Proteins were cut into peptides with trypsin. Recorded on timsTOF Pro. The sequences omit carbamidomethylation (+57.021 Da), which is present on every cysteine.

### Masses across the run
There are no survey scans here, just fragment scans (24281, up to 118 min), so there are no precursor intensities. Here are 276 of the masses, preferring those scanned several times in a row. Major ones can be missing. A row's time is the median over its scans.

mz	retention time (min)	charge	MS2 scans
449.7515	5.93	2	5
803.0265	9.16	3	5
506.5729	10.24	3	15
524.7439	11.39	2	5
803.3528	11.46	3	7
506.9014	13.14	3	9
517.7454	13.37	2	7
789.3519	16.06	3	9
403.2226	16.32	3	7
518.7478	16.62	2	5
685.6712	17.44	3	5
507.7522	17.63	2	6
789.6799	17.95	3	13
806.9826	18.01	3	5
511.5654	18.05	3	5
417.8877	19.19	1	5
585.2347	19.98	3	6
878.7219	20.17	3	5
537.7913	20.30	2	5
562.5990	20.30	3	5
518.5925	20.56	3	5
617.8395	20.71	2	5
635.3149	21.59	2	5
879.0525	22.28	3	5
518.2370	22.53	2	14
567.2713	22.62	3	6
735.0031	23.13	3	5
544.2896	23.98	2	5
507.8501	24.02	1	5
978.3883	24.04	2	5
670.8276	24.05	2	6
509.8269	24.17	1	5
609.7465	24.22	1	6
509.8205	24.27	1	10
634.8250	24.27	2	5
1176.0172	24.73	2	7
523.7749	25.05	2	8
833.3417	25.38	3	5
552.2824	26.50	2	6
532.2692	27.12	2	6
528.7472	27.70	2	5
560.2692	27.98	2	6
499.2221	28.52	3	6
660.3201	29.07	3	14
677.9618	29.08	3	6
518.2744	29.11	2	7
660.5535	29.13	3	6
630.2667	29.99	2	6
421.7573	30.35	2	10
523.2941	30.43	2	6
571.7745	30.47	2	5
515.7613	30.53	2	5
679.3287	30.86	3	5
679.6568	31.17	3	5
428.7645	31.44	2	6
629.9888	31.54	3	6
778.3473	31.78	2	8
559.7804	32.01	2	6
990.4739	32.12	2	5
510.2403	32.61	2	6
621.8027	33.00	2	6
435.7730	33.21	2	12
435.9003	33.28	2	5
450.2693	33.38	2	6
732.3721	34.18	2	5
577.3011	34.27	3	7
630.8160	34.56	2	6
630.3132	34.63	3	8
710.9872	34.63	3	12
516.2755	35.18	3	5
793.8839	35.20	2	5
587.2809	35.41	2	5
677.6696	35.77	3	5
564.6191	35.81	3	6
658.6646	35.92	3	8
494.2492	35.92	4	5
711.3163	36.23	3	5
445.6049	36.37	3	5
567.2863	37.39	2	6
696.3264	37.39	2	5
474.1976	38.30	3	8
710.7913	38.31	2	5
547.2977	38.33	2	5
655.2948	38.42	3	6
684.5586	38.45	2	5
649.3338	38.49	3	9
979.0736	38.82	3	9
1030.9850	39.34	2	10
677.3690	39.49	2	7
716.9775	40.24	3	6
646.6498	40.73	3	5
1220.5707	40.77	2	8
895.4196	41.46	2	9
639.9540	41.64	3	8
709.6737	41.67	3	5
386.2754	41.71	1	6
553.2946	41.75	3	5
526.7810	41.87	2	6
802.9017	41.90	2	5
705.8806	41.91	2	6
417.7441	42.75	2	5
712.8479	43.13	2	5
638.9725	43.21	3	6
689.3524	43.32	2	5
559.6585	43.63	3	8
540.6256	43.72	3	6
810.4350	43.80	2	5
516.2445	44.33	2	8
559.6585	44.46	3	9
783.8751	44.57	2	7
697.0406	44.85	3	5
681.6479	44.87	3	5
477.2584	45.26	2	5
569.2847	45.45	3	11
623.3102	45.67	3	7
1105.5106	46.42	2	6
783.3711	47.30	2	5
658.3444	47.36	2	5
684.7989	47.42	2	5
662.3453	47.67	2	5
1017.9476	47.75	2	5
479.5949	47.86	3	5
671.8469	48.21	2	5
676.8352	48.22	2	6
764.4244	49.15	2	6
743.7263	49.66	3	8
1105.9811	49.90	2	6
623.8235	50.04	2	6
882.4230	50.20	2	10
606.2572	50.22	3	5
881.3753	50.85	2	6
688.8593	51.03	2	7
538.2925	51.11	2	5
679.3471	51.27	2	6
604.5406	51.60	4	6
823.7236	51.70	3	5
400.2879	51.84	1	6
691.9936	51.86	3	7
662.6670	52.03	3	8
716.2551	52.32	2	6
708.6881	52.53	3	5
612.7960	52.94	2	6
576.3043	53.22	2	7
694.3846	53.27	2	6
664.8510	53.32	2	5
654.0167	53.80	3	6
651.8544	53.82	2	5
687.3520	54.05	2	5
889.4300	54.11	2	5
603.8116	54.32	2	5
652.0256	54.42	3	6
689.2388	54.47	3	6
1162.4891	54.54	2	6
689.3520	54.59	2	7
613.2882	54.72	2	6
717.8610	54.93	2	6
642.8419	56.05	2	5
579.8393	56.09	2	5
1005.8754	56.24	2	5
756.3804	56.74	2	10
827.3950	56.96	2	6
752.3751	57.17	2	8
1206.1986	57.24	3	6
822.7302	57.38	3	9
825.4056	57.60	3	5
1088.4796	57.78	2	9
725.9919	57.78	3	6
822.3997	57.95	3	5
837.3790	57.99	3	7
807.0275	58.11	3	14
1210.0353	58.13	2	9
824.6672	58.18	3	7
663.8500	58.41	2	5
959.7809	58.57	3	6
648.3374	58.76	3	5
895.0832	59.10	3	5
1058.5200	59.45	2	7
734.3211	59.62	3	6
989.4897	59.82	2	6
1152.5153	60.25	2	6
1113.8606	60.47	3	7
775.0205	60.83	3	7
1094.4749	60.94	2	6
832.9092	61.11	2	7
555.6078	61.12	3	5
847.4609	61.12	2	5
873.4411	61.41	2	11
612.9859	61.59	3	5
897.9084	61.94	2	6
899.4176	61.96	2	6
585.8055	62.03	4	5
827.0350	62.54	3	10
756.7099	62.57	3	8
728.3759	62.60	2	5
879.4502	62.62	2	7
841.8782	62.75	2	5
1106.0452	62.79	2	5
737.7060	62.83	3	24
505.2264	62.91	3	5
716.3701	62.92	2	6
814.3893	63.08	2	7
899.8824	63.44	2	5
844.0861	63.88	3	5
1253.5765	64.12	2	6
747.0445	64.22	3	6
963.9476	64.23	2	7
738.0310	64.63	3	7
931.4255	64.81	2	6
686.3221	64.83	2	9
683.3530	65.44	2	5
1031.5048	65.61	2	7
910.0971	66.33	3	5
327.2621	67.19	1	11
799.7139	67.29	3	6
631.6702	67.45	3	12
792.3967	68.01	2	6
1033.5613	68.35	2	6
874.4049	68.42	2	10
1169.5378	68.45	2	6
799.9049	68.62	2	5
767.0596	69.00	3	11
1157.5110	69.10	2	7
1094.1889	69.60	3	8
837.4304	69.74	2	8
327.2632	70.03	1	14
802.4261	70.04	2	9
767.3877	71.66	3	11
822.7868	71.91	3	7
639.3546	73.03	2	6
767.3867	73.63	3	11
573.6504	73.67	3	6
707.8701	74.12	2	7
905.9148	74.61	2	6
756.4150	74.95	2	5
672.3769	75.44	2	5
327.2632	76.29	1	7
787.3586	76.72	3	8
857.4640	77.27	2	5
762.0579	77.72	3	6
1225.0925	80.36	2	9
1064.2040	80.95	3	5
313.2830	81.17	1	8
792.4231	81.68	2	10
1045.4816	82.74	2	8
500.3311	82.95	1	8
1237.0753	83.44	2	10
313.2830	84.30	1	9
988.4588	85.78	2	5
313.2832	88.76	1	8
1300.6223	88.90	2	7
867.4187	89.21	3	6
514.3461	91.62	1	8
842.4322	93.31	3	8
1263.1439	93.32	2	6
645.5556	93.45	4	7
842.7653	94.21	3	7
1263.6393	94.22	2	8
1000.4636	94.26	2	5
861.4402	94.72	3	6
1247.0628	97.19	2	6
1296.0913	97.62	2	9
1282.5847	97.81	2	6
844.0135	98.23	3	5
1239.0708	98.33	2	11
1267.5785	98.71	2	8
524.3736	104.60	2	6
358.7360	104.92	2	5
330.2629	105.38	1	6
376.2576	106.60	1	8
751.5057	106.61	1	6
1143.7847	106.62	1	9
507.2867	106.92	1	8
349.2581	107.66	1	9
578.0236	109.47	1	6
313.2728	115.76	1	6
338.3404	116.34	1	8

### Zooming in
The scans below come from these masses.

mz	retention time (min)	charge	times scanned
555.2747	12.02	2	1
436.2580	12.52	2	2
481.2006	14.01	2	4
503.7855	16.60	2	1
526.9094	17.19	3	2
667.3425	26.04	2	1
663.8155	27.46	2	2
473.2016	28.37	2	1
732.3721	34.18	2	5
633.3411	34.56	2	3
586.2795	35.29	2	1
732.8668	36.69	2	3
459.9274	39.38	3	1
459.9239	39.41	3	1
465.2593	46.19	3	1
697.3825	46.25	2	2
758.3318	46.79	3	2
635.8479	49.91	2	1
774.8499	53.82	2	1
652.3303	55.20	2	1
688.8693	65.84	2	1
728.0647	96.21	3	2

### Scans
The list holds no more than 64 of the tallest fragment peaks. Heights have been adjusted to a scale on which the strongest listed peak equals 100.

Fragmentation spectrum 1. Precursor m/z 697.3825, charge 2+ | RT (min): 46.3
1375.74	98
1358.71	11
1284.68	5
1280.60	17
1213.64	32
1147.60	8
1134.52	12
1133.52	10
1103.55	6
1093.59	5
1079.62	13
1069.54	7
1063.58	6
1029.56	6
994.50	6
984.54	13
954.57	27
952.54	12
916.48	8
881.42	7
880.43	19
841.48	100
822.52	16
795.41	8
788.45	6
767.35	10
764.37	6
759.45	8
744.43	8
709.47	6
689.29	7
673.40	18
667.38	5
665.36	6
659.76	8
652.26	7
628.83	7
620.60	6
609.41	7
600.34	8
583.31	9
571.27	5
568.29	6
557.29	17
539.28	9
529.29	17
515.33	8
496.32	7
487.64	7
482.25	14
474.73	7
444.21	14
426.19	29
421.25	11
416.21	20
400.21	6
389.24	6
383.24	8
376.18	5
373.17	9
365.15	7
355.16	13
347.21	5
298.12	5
Suggested sequence: QWQENVLIHVK
Assignment confidence: very likely
Peak assignments: 298.12 = b2-NH3, 383.24 = y3, 496.32 = y4, 609.41 = y5, 767.35 = b6-H2O, 822.52 = y7, 880.43 = b7-H2O, 881.42 = b7-NH3, 994.50 = b8-NH3, 1079.62 = y9

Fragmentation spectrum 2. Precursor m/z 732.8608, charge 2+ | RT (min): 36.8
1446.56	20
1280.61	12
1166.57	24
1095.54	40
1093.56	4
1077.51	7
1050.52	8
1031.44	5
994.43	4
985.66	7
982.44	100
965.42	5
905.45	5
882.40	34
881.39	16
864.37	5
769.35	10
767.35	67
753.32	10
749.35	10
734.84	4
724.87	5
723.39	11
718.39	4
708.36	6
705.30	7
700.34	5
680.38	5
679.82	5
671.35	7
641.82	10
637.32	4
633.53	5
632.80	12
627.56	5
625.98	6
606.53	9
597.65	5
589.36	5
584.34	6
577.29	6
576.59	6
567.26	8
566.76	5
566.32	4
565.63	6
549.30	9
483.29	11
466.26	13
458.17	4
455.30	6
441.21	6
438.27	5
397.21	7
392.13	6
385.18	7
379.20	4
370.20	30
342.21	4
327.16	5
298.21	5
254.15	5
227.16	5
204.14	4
Suggested sequence: ALNAITNPGTN(+0.98)SYK
Assignment confidence: very likely
Peak assignments: 370.20 = b4, 379.20 = y3-H2O, 397.21 = y3, 441.21 = y8^2, 455.30 = a5, 466.26 = b5-NH3, 483.29 = b5, 584.34 = b6, 680.38 = b7-H2O, 749.35 = y7-H2O, 767.35 = y7, 864.37 = y8-NH3, 881.39 = y8, 965.42 = y9-NH3, 982.44 = y9, 1050.52 = b11-H2O, 1077.51 = y10-H2O, 1095.54 = y10, 1166.57 = y11, 1280.61 = y12

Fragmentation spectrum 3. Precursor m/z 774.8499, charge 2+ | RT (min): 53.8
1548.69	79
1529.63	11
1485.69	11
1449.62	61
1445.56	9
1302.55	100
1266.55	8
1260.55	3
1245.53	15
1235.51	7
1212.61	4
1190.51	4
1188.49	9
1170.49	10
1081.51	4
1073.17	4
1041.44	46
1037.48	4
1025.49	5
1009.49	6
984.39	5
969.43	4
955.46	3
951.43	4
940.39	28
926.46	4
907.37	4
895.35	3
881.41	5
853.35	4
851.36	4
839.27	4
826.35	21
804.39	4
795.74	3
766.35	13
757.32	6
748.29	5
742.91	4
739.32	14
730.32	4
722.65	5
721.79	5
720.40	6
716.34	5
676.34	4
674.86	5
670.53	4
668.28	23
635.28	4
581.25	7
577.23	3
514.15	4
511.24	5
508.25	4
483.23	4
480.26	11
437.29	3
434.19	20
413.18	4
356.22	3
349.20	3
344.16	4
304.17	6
Suggested sequence: VFGGFTNSASFN(+0.98)GDK
Assignment confidence: very likely
Peak assignments: 304.17 = b3, 434.19 = y4, 508.25 = b5, 581.25 = y5, 668.28 = y6, 739.32 = y7, 826.35 = y8, 881.41 = b9, 940.39 = y9, 951.43 = b10-NH3, 1041.44 = y10, 1170.49 = y11-H2O, 1188.49 = y11, 1245.53 = y12, 1302.55 = y13, 1449.62 = y14, 1548.69 = precursor

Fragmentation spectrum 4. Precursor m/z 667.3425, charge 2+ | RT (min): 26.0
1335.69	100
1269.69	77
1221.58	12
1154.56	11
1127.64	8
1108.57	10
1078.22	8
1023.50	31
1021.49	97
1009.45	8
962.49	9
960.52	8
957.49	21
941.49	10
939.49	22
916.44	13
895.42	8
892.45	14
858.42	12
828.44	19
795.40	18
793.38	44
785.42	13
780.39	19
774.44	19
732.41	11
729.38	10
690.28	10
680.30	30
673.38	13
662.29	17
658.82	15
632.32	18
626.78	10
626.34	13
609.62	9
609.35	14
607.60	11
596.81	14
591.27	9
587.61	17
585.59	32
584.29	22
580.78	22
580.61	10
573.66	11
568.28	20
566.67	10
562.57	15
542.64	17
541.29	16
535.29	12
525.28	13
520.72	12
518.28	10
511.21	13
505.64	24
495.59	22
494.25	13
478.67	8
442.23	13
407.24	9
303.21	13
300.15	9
Suggested sequence: AAGIEVIM(+15.99)DDRK
Assignment confidence: near certain
Peak assignments: 300.15 = GIE internal, 303.21 = y2, 442.23 = b5, 541.29 = b6, 658.82 = precursor-NH3^2, 662.29 = y5-H2O, 680.30 = y5, 729.38 = y6-CH4SO, 793.38 = y6, 892.45 = y7, 916.44 = b9, 957.49 = y8-CH4SO, 1021.49 = y8

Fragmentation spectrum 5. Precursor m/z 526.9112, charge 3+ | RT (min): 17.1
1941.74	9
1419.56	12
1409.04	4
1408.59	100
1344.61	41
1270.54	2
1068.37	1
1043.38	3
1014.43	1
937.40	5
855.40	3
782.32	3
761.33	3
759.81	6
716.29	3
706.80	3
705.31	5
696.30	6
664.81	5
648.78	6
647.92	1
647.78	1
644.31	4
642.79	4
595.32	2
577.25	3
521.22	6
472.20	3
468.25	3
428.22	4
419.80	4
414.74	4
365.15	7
Suggested sequence: AVNDLERM(+15.99)GDEASR
Assignment confidence: likely
Peak assignments: 577.25 = y5, 647.78 = y11^2, 696.30 = y12-NH3^2, 937.40 = y8, 1344.61 = y12-CH4SO, 1408.59 = y12

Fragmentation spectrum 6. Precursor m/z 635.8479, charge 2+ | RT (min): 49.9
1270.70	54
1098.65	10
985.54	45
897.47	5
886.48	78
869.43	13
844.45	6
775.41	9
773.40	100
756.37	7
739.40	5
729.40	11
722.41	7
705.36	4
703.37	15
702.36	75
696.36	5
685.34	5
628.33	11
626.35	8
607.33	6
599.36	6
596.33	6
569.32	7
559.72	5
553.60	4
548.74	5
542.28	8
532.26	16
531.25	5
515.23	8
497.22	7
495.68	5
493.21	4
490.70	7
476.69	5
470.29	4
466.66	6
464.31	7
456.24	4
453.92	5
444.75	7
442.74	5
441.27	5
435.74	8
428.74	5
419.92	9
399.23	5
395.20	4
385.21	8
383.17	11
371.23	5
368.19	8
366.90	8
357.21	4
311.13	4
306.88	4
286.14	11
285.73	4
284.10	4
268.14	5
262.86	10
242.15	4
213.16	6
Suggested sequence: GDIVLAGLHYGR
Assignment confidence: near certain
Peak assignments: 213.16 = IV internal, 242.15 = LAG internal, 286.14 = b3, 385.21 = b4, 395.20 = y3, 441.27 = DIVL internal, 515.23 = y4-NH3, 532.26 = y4, 569.32 = b6, 607.33 = y11^2, 626.35 = b7, 628.33 = y5-NH3, 685.34 = y6-NH3, 702.36 = y6, 756.37 = y7-NH3, 773.40 = y7, 886.48 = y8, 985.54 = y9, 1098.65 = y10

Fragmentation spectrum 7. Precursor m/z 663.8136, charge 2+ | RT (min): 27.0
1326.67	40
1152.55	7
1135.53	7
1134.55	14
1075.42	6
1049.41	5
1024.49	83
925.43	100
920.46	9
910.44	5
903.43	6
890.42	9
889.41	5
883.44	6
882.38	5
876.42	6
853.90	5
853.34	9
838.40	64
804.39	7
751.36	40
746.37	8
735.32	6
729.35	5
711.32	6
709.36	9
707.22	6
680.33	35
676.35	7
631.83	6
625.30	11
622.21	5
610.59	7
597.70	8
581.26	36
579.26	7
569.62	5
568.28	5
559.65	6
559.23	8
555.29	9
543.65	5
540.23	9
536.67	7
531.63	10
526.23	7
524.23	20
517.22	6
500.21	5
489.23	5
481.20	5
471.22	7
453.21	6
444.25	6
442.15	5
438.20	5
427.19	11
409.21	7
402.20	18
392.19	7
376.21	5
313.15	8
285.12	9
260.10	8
Suggested sequence: SSQVSSAVGDYAR
Assignment confidence: near certain
Peak assignments: 285.12 = b3-H2O, 392.19 = y3-NH3, 402.20 = b4, 409.21 = y3, 471.22 = b5-H2O, 489.23 = b5, 524.23 = y4, 559.23 = b6-NH3, 568.28 = y11-NH3^2, 581.26 = y5, 680.33 = y6, 729.35 = b8-NH3, 746.37 = b8, 751.36 = y7, 838.40 = y8, 925.43 = y9, 1024.49 = y10, 1134.55 = y11-H2O, 1135.53 = y11-NH3, 1152.55 = y11

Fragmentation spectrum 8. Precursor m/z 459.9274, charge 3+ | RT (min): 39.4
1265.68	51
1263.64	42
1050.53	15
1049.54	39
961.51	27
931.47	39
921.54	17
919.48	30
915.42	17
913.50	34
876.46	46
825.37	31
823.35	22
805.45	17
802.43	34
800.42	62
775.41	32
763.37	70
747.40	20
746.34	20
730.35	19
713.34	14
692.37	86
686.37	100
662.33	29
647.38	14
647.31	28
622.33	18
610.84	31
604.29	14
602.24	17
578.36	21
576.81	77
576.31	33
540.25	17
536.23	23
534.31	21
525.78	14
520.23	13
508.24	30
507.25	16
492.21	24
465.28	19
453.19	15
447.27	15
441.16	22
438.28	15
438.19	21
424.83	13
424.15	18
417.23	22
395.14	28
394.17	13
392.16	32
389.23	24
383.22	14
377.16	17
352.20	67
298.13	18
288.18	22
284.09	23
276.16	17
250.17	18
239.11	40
Suggested sequence: LITHINPEAIEK
Assignment confidence: near certain
Peak assignments: 276.16 = y2, 389.23 = y3, 447.27 = b4-H2O, 465.28 = b4, 525.78 = y9^2, 576.31 = y10^2, 578.36 = b5, 686.37 = y6, 800.42 = y7, 913.50 = y8

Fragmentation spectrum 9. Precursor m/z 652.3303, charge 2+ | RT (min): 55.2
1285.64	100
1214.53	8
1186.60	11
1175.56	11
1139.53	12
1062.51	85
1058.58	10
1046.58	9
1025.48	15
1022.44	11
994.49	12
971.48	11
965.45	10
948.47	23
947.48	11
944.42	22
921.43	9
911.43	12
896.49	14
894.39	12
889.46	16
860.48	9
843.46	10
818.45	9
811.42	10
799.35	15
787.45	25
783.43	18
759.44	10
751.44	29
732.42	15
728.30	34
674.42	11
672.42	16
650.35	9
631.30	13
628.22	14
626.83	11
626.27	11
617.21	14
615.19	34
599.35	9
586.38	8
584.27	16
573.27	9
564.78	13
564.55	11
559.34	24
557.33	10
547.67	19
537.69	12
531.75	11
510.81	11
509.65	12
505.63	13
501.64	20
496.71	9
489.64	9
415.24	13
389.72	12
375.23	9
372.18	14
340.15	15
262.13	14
Suggested sequence: QLDCDLAIIDK
Assignment confidence: very likely
Peak assignments: 340.15 = b3-NH3, 375.23 = y3, 531.75 = y9^2, 559.34 = y5, 615.19 = b5-NH3, 672.42 = y6, 728.30 = b6-NH3, 787.45 = y7, 911.43 = b8-H2O, 947.48 = y8, 1025.48 = b9-NH3, 1062.51 = y9, 1139.53 = b10-H2O, 1175.56 = y10

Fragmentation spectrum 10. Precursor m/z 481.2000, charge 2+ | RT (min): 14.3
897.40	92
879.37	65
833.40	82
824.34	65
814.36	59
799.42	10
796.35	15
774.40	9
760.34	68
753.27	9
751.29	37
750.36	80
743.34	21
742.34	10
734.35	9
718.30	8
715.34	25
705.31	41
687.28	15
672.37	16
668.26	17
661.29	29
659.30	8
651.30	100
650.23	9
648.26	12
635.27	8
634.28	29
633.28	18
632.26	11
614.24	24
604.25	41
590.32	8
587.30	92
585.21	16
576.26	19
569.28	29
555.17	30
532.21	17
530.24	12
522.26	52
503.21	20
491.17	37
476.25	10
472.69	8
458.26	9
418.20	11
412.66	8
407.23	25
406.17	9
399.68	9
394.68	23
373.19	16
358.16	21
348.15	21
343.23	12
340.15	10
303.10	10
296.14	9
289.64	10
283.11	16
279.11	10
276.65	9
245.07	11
Suggested sequence: M(+15.99)YEDLM(+15.99)K
Assignment confidence: near certain
Peak assignments: 283.11 = a2, 343.23 = y3-CH4SO, 358.16 = EDL internal, 407.23 = y3, 472.69 = precursor-NH3^2, 491.17 = b4-CH4SO, 522.26 = y4, 555.17 = b4, 587.30 = y5-CH4SO, 604.25 = b5-CH4SO, 633.28 = y5-H2O, 634.28 = y5-NH3, 651.30 = y5, 668.26 = b5, 750.36 = y6-CH4SO, 751.29 = b6-CH4SO, 796.35 = y6-H2O, 814.36 = y6

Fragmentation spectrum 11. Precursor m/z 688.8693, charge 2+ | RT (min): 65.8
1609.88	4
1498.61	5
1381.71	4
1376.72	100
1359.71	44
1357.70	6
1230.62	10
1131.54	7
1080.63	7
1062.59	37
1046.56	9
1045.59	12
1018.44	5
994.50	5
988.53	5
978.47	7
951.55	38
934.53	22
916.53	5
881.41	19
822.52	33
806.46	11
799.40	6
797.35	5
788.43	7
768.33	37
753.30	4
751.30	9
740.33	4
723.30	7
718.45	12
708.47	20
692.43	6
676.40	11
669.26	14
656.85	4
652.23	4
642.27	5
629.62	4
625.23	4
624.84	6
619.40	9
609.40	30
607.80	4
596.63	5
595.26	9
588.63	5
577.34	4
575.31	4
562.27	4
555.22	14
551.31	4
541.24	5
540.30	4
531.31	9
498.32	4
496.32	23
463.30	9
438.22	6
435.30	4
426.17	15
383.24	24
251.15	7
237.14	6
Compared with scan 1, the neutral mass is about 17.03 Da lighter. Shared peaks include scan 1's y3, y4, y5 and y7.
Suggested sequence: (-17.03)-QWQENVLIHVK
Assignment confidence: near certain
Peak assignments: 251.15 = IH internal, 383.24 = y3, 426.17 = b3, 463.30 = VLIH internal, 496.32 = y4, 531.31 = y9-H2O^2, 540.30 = y9^2, 555.22 = b4, 609.40 = y5, 624.84 = y10-NH3^2, 652.23 = b5-NH3, 669.26 = b5, 708.47 = y6, 740.33 = a6, 751.30 = b6-NH3, 768.33 = b6, 822.52 = y7, 881.41 = b7, 934.53 = y8-NH3, 951.55 = y8, 994.50 = b8, 1062.59 = y9-NH3, 1131.54 = b9, 1230.62 = b10, 1376.72 = precursor

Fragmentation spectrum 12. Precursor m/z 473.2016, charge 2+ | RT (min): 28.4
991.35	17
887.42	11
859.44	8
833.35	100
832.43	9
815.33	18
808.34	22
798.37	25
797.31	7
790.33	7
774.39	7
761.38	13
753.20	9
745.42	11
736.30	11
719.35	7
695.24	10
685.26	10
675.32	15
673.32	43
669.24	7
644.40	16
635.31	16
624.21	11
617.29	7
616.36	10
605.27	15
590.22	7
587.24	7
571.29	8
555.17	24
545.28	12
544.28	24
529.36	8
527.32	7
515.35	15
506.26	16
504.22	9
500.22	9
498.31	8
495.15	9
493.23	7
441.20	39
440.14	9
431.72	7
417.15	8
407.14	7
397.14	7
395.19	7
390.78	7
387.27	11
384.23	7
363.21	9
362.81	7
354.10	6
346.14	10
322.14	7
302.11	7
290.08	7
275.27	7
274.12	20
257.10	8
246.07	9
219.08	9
Against scan 10, this peptide measures about 16.00 Da lighter. Recurring here: that scan's b4. Shifted by that mass: scan 10's y4 to 506.26, y5 to 635.31, y6 to 798.37.
Suggested sequence: M(+15.99)YEDLMK
Assignment confidence: very likely
Peak assignments: 440.14 = b3, 441.20 = precursor-CH4SO^2, 506.26 = y4, 555.17 = b4, 617.29 = y5-H2O, 635.31 = y5, 798.37 = y6

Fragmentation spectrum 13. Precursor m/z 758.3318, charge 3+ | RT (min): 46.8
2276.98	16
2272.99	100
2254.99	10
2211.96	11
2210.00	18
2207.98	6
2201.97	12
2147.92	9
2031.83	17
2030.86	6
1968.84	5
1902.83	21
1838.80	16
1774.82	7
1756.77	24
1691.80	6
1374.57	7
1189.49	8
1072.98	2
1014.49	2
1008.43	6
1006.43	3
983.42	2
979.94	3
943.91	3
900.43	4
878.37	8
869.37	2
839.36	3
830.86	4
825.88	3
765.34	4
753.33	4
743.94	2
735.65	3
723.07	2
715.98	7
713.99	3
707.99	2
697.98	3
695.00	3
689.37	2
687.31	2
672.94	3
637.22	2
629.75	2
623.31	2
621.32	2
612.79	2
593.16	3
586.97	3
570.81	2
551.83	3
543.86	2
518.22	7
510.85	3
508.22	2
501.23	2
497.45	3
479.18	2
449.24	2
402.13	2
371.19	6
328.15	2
Suggested sequence: AGLEM(+15.99)PERPSW(+31.99)DQMMTFAK
Assignment confidence: long shot
Lower-ranked matches: AGLEM(+15.99)PERPSWDQM(+31.99)MTFAK, long shot
Peak assignments under the best match: 371.19 = b4, 449.24 = y4-NH3, 518.22 = b5, 629.75 = y10-H2O^2, 765.34 = y12^2, 839.36 = y7-NH3, 869.37 = y14-H2O^2, 878.37 = y14^2, 900.43 = b8, 1072.98 = y17^2, 1189.49 = y9, 1838.80 = y15-CH4SO, 1902.83 = y15, 2031.83 = y16, 2201.97 = y18, 2272.99 = precursor

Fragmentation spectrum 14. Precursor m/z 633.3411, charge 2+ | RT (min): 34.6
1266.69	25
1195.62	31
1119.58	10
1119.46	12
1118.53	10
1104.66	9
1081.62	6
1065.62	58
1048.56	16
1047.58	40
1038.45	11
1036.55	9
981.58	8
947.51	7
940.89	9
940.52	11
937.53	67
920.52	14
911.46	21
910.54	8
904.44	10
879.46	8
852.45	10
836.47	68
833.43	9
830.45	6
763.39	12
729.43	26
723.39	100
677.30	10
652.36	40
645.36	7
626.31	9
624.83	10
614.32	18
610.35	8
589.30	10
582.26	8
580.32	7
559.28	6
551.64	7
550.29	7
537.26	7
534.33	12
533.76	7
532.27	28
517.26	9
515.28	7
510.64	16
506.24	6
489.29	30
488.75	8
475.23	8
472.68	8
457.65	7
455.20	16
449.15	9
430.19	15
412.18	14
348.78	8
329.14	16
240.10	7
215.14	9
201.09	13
Suggested sequence: AEQTIAYTLQK
Assignment confidence: near certain
Peak assignments: 201.09 = b2, 215.14 = TI internal, 329.14 = b3, 412.18 = b4-H2O, 430.19 = b4, 489.29 = y4, 589.30 = y10-NH3^2, 614.32 = b6, 624.83 = precursor-NH3^2, 652.36 = y5, 723.39 = y6, 836.47 = y7, 920.52 = y8-NH3, 937.53 = y8, 1047.58 = y9-H2O, 1048.56 = y9-NH3, 1119.58 = b10

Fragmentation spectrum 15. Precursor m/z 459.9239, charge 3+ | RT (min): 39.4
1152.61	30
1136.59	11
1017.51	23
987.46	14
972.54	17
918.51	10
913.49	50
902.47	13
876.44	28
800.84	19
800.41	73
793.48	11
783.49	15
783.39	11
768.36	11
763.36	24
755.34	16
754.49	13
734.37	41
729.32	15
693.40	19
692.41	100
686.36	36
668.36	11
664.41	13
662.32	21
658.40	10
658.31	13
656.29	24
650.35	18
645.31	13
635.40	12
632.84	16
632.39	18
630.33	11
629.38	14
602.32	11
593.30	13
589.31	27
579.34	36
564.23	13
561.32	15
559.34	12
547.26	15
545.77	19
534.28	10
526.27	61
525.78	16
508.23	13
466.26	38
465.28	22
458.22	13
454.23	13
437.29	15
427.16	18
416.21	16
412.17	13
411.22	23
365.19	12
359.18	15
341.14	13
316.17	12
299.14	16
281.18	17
The same precursor as scan 8 and at about the same time. Recurring here: scan 8's b4, y6, y7, y8 and y9^2.
Suggested sequence: LITHINPEAIEK
Assignment confidence: near certain
Peak assignments: 341.14 = NPE internal, 365.19 = HIN internal, 411.22 = PEAI internal, 465.28 = b4, 525.78 = y9^2, 589.31 = y5, 632.84 = y11^2, 668.36 = y6-H2O, 686.36 = y6, 692.41 = b6, 783.39 = y7-NH3, 800.41 = y7, 913.49 = y8, 918.51 = b8

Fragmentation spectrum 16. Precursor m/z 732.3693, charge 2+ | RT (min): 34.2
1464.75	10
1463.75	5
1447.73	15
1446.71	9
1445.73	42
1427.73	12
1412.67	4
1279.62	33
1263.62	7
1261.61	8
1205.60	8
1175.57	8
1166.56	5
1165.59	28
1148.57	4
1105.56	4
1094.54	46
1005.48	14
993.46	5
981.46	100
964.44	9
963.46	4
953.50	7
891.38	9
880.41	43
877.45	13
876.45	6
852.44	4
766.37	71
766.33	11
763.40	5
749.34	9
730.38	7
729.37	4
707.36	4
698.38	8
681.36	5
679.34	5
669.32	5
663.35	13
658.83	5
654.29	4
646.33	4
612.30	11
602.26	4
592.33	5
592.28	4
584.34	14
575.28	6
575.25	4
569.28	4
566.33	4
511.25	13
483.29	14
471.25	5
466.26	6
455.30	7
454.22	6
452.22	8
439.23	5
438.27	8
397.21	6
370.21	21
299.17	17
Compared with scan 2, this peptide measures about 0.98 Da lighter. The peaks in common include scan 2's b4, b5, b6 and y3. Shifted by that mass: that scan's y7 to 766.37, y8 to 880.41, y9 to 981.46, y10 to 1094.54, y11 to 1165.59.
Suggested sequence: ALNAITNPGTNSYK
Assignment confidence: near certain
Peak assignments: 299.17 = b3, 370.21 = b4, 397.21 = y3, 455.30 = a5, 466.26 = b5-NH3, 483.29 = b5, 511.25 = y4, 566.33 = b6-H2O, 584.34 = b6, 612.30 = y5, 669.32 = y6, 681.36 = b7-NH3, 698.38 = b7, 749.34 = y7-NH3, 766.37 = y7, 880.41 = y8, 953.50 = b10, 963.46 = y9-H2O, 964.44 = y9-NH3, 981.46 = y9, 1094.54 = y10, 1165.59 = y11, 1261.61 = y12-H2O, 1279.62 = y12, 1463.75 = precursor
Probable co-eluting peptide: AGQTVEFETTPGPK (2+, m/z 731.36): 729.37 = y7, 876.45 = y8, 1005.48 = y9, 1205.60 = y11

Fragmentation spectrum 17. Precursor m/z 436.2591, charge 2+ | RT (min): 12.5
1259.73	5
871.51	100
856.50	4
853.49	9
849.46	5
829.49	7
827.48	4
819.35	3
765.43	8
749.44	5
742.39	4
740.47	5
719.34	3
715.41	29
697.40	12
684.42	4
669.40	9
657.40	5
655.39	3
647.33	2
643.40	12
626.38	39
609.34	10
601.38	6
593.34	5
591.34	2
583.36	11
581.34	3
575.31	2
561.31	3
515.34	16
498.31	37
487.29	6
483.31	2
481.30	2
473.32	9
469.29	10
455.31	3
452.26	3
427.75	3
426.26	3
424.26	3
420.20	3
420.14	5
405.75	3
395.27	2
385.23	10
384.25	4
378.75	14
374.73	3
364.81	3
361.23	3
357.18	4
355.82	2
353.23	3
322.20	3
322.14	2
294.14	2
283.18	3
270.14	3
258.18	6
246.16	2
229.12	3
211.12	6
Suggested sequence: unknown

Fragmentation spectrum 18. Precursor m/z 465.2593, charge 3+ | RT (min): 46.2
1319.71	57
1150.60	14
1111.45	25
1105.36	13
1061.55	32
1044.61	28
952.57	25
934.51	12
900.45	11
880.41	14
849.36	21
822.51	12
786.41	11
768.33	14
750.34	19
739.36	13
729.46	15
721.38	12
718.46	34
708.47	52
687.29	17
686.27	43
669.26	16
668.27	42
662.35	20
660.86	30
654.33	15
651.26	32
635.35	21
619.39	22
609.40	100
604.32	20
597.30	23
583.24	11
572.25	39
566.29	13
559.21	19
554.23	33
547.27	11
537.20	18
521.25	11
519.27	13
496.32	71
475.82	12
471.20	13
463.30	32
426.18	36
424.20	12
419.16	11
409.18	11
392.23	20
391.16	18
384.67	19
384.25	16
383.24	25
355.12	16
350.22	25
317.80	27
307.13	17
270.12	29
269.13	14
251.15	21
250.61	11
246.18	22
The same neutral mass as scan 1, at another charge and at about the same time. Recurring here: that scan's y3, y4, y5 and y7.
Suggested sequence: QWQENVLIHVK
Assignment confidence: near certain
Peak assignments: 246.18 = y2, 350.22 = IHV internal, 383.24 = y3, 426.18 = b3-NH3, 463.30 = VLIH internal, 496.32 = y4, 554.23 = b4-H2O, 566.29 = b9-NH3^2, 572.25 = b4, 609.40 = y5, 668.27 = b5-H2O, 669.26 = b5-NH3, 686.27 = b5, 708.47 = y6, 768.33 = b6-NH3, 822.51 = y7, 880.41 = b7-H2O, 934.51 = y8-NH3

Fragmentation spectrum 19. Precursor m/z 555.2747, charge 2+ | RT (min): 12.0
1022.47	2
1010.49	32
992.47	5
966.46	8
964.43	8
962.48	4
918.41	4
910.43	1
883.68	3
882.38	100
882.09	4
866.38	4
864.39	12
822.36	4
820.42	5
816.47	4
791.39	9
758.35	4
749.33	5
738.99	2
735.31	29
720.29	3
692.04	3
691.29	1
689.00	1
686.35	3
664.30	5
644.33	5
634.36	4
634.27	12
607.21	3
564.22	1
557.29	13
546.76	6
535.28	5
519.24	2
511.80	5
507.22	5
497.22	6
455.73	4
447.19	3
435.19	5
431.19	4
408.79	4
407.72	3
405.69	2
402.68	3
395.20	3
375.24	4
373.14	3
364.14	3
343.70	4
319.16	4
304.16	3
Suggested sequence: VKFTDAEGDK
Assignment confidence: near certain
Peak assignments: 319.16 = y3, 373.14 = DAEG internal, 375.24 = b3, 497.22 = y9-NH3^2, 519.24 = y5, 546.76 = precursor-NH3^2, 634.27 = y6, 644.33 = b6-H2O, 735.31 = y7, 791.39 = b7, 882.38 = y8, 992.47 = y9-H2O, 1010.49 = y9

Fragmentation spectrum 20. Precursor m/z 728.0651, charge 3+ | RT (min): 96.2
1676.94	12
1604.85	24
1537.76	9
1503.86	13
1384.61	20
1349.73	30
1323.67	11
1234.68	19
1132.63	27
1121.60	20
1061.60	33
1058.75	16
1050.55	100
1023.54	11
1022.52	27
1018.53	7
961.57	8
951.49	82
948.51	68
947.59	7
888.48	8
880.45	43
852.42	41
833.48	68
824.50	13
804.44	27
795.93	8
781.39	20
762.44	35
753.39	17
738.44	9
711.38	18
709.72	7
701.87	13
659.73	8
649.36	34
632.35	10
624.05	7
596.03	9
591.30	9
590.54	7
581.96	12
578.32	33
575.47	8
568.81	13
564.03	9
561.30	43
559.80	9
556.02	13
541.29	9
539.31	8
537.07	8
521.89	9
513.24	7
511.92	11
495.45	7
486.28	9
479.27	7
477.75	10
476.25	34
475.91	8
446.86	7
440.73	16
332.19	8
Suggested sequence: YGYKPTAVAVAIDALAVFANK
Assignment confidence: near certain
Peak assignments: 332.19 = y3, 440.73 = b8^2, 476.25 = b9^2, 479.27 = y4, 539.31 = PTAVAV internal, 561.30 = b11^2, 578.32 = y5, 591.30 = b5-H2O, 632.35 = y6-NH3, 649.36 = y6, 701.87 = b14-H2O^2, 753.39 = a7, 762.44 = y7, 781.39 = b7, 833.48 = y8, 880.45 = b8, 948.51 = y9, 951.49 = b9, 1018.53 = b20^2, 1050.55 = b10, 1061.60 = y10, 1121.60 = b11, 1132.63 = y11, 1234.68 = b12, 1349.73 = b13, 1604.85 = b16

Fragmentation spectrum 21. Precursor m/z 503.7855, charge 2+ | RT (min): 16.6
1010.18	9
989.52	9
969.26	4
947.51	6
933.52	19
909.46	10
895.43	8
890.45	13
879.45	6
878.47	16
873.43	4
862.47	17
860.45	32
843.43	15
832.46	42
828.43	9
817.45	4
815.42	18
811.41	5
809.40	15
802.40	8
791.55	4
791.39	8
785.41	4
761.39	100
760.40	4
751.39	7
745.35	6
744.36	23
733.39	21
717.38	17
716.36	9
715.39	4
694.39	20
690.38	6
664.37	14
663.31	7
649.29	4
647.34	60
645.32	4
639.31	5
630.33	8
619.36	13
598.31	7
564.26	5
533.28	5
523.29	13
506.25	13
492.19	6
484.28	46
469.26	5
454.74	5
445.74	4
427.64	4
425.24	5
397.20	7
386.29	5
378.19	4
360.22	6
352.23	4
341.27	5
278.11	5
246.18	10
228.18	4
Suggested sequence: RVIDYNVK
Assignment confidence: near certain
Peak assignments: 228.18 = a2, 246.18 = y2, 341.27 = a3, 352.23 = b3-NH3, 360.22 = y3, 484.28 = b4, 506.25 = y4-NH3, 523.29 = y4, 630.33 = b5-NH3, 647.34 = b5, 733.39 = y6-H2O, 744.36 = b6-NH3, 751.39 = y6, 761.39 = b6, 832.46 = y7-H2O, 843.43 = b7-NH3, 860.45 = b7

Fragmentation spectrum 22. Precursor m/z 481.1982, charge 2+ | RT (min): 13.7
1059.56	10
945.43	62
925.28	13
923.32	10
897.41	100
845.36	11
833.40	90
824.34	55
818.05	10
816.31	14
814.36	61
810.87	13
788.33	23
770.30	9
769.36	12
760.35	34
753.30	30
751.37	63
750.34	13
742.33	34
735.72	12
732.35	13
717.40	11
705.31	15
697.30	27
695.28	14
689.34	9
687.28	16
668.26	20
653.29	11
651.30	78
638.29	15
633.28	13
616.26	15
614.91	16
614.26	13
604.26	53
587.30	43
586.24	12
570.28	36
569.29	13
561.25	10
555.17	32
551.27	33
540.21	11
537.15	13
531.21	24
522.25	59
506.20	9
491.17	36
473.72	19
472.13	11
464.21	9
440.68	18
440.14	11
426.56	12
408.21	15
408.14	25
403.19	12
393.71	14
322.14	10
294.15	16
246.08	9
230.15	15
Same precursor as scan 10. Shared peaks include that scan's b4, b5, y4, y5 and y6.
Suggested sequence: M(+15.99)YEDLM(+15.99)K
Assignment confidence: near certain
Peak assignments: 294.15 = y2, 440.14 = b3, 491.17 = b4-CH4SO, 522.25 = y4, 537.15 = b4-H2O, 555.17 = b4, 587.30 = y5-CH4SO, 604.26 = b5-CH4SO, 633.28 = y5-H2O, 651.30 = y5, 668.26 = b5, 814.36 = y6

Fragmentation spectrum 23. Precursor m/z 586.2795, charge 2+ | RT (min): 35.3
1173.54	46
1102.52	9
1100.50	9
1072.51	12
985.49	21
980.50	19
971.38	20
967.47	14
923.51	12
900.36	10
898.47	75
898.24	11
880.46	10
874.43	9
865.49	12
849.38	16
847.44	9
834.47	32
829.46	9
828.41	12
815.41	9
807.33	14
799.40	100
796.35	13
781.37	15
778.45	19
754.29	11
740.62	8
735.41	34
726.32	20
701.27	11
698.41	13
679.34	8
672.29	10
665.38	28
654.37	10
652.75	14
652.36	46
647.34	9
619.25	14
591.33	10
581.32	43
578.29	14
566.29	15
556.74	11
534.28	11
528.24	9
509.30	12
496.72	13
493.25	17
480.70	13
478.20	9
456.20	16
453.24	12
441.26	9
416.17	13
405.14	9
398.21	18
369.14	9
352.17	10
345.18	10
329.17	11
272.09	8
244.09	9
Suggested sequence: ADSVM(+15.99)AYLASK
Assignment confidence: near certain
Peak assignments: 456.20 = b5-CH4SO, 493.25 = y9^2, 581.32 = y5, 652.36 = y6, 754.29 = b7, 781.37 = y7-H2O, 799.40 = y7, 849.38 = b8-H2O, 880.46 = y8-H2O, 898.47 = y8, 967.47 = y9-H2O, 985.49 = y9, 1100.50 = y10

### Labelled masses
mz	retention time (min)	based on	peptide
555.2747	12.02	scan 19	VKFTDAEGDK
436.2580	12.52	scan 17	unknown
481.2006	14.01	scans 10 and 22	M(+15.99)YEDLM(+15.99)K
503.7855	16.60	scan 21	RVIDYNVK
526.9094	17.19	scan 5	AVNDLERM(+15.99)GDEASR (uncertain)
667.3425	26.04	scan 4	AAGIEVIM(+15.99)DDRK
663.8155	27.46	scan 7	SSQVSSAVGDYAR
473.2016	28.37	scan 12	M(+15.99)YEDLMK
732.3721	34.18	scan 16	ALNAITNPGTNSYK
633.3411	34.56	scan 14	AEQTIAYTLQK
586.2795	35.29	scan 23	ADSVM(+15.99)AYLASK
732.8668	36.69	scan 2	ALNAITNPGTN(+0.98)SYK
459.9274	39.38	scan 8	LITHINPEAIEK
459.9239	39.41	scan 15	LITHINPEAIEK
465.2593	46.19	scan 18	QWQENVLIHVK
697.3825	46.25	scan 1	QWQENVLIHVK
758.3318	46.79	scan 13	AGLEM(+15.99)PERPSW(+31.99)DQMMTFAK (only a guess)
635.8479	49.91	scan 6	GDIVLAGLHYGR
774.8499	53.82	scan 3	VFGGFTNSASFN(+0.98)GDK
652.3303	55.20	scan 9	QLDCDLAIIDK
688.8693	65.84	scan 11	(-17.03)-QWQENVLIHVK
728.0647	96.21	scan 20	YGYKPTAVAVAIDALAVFANK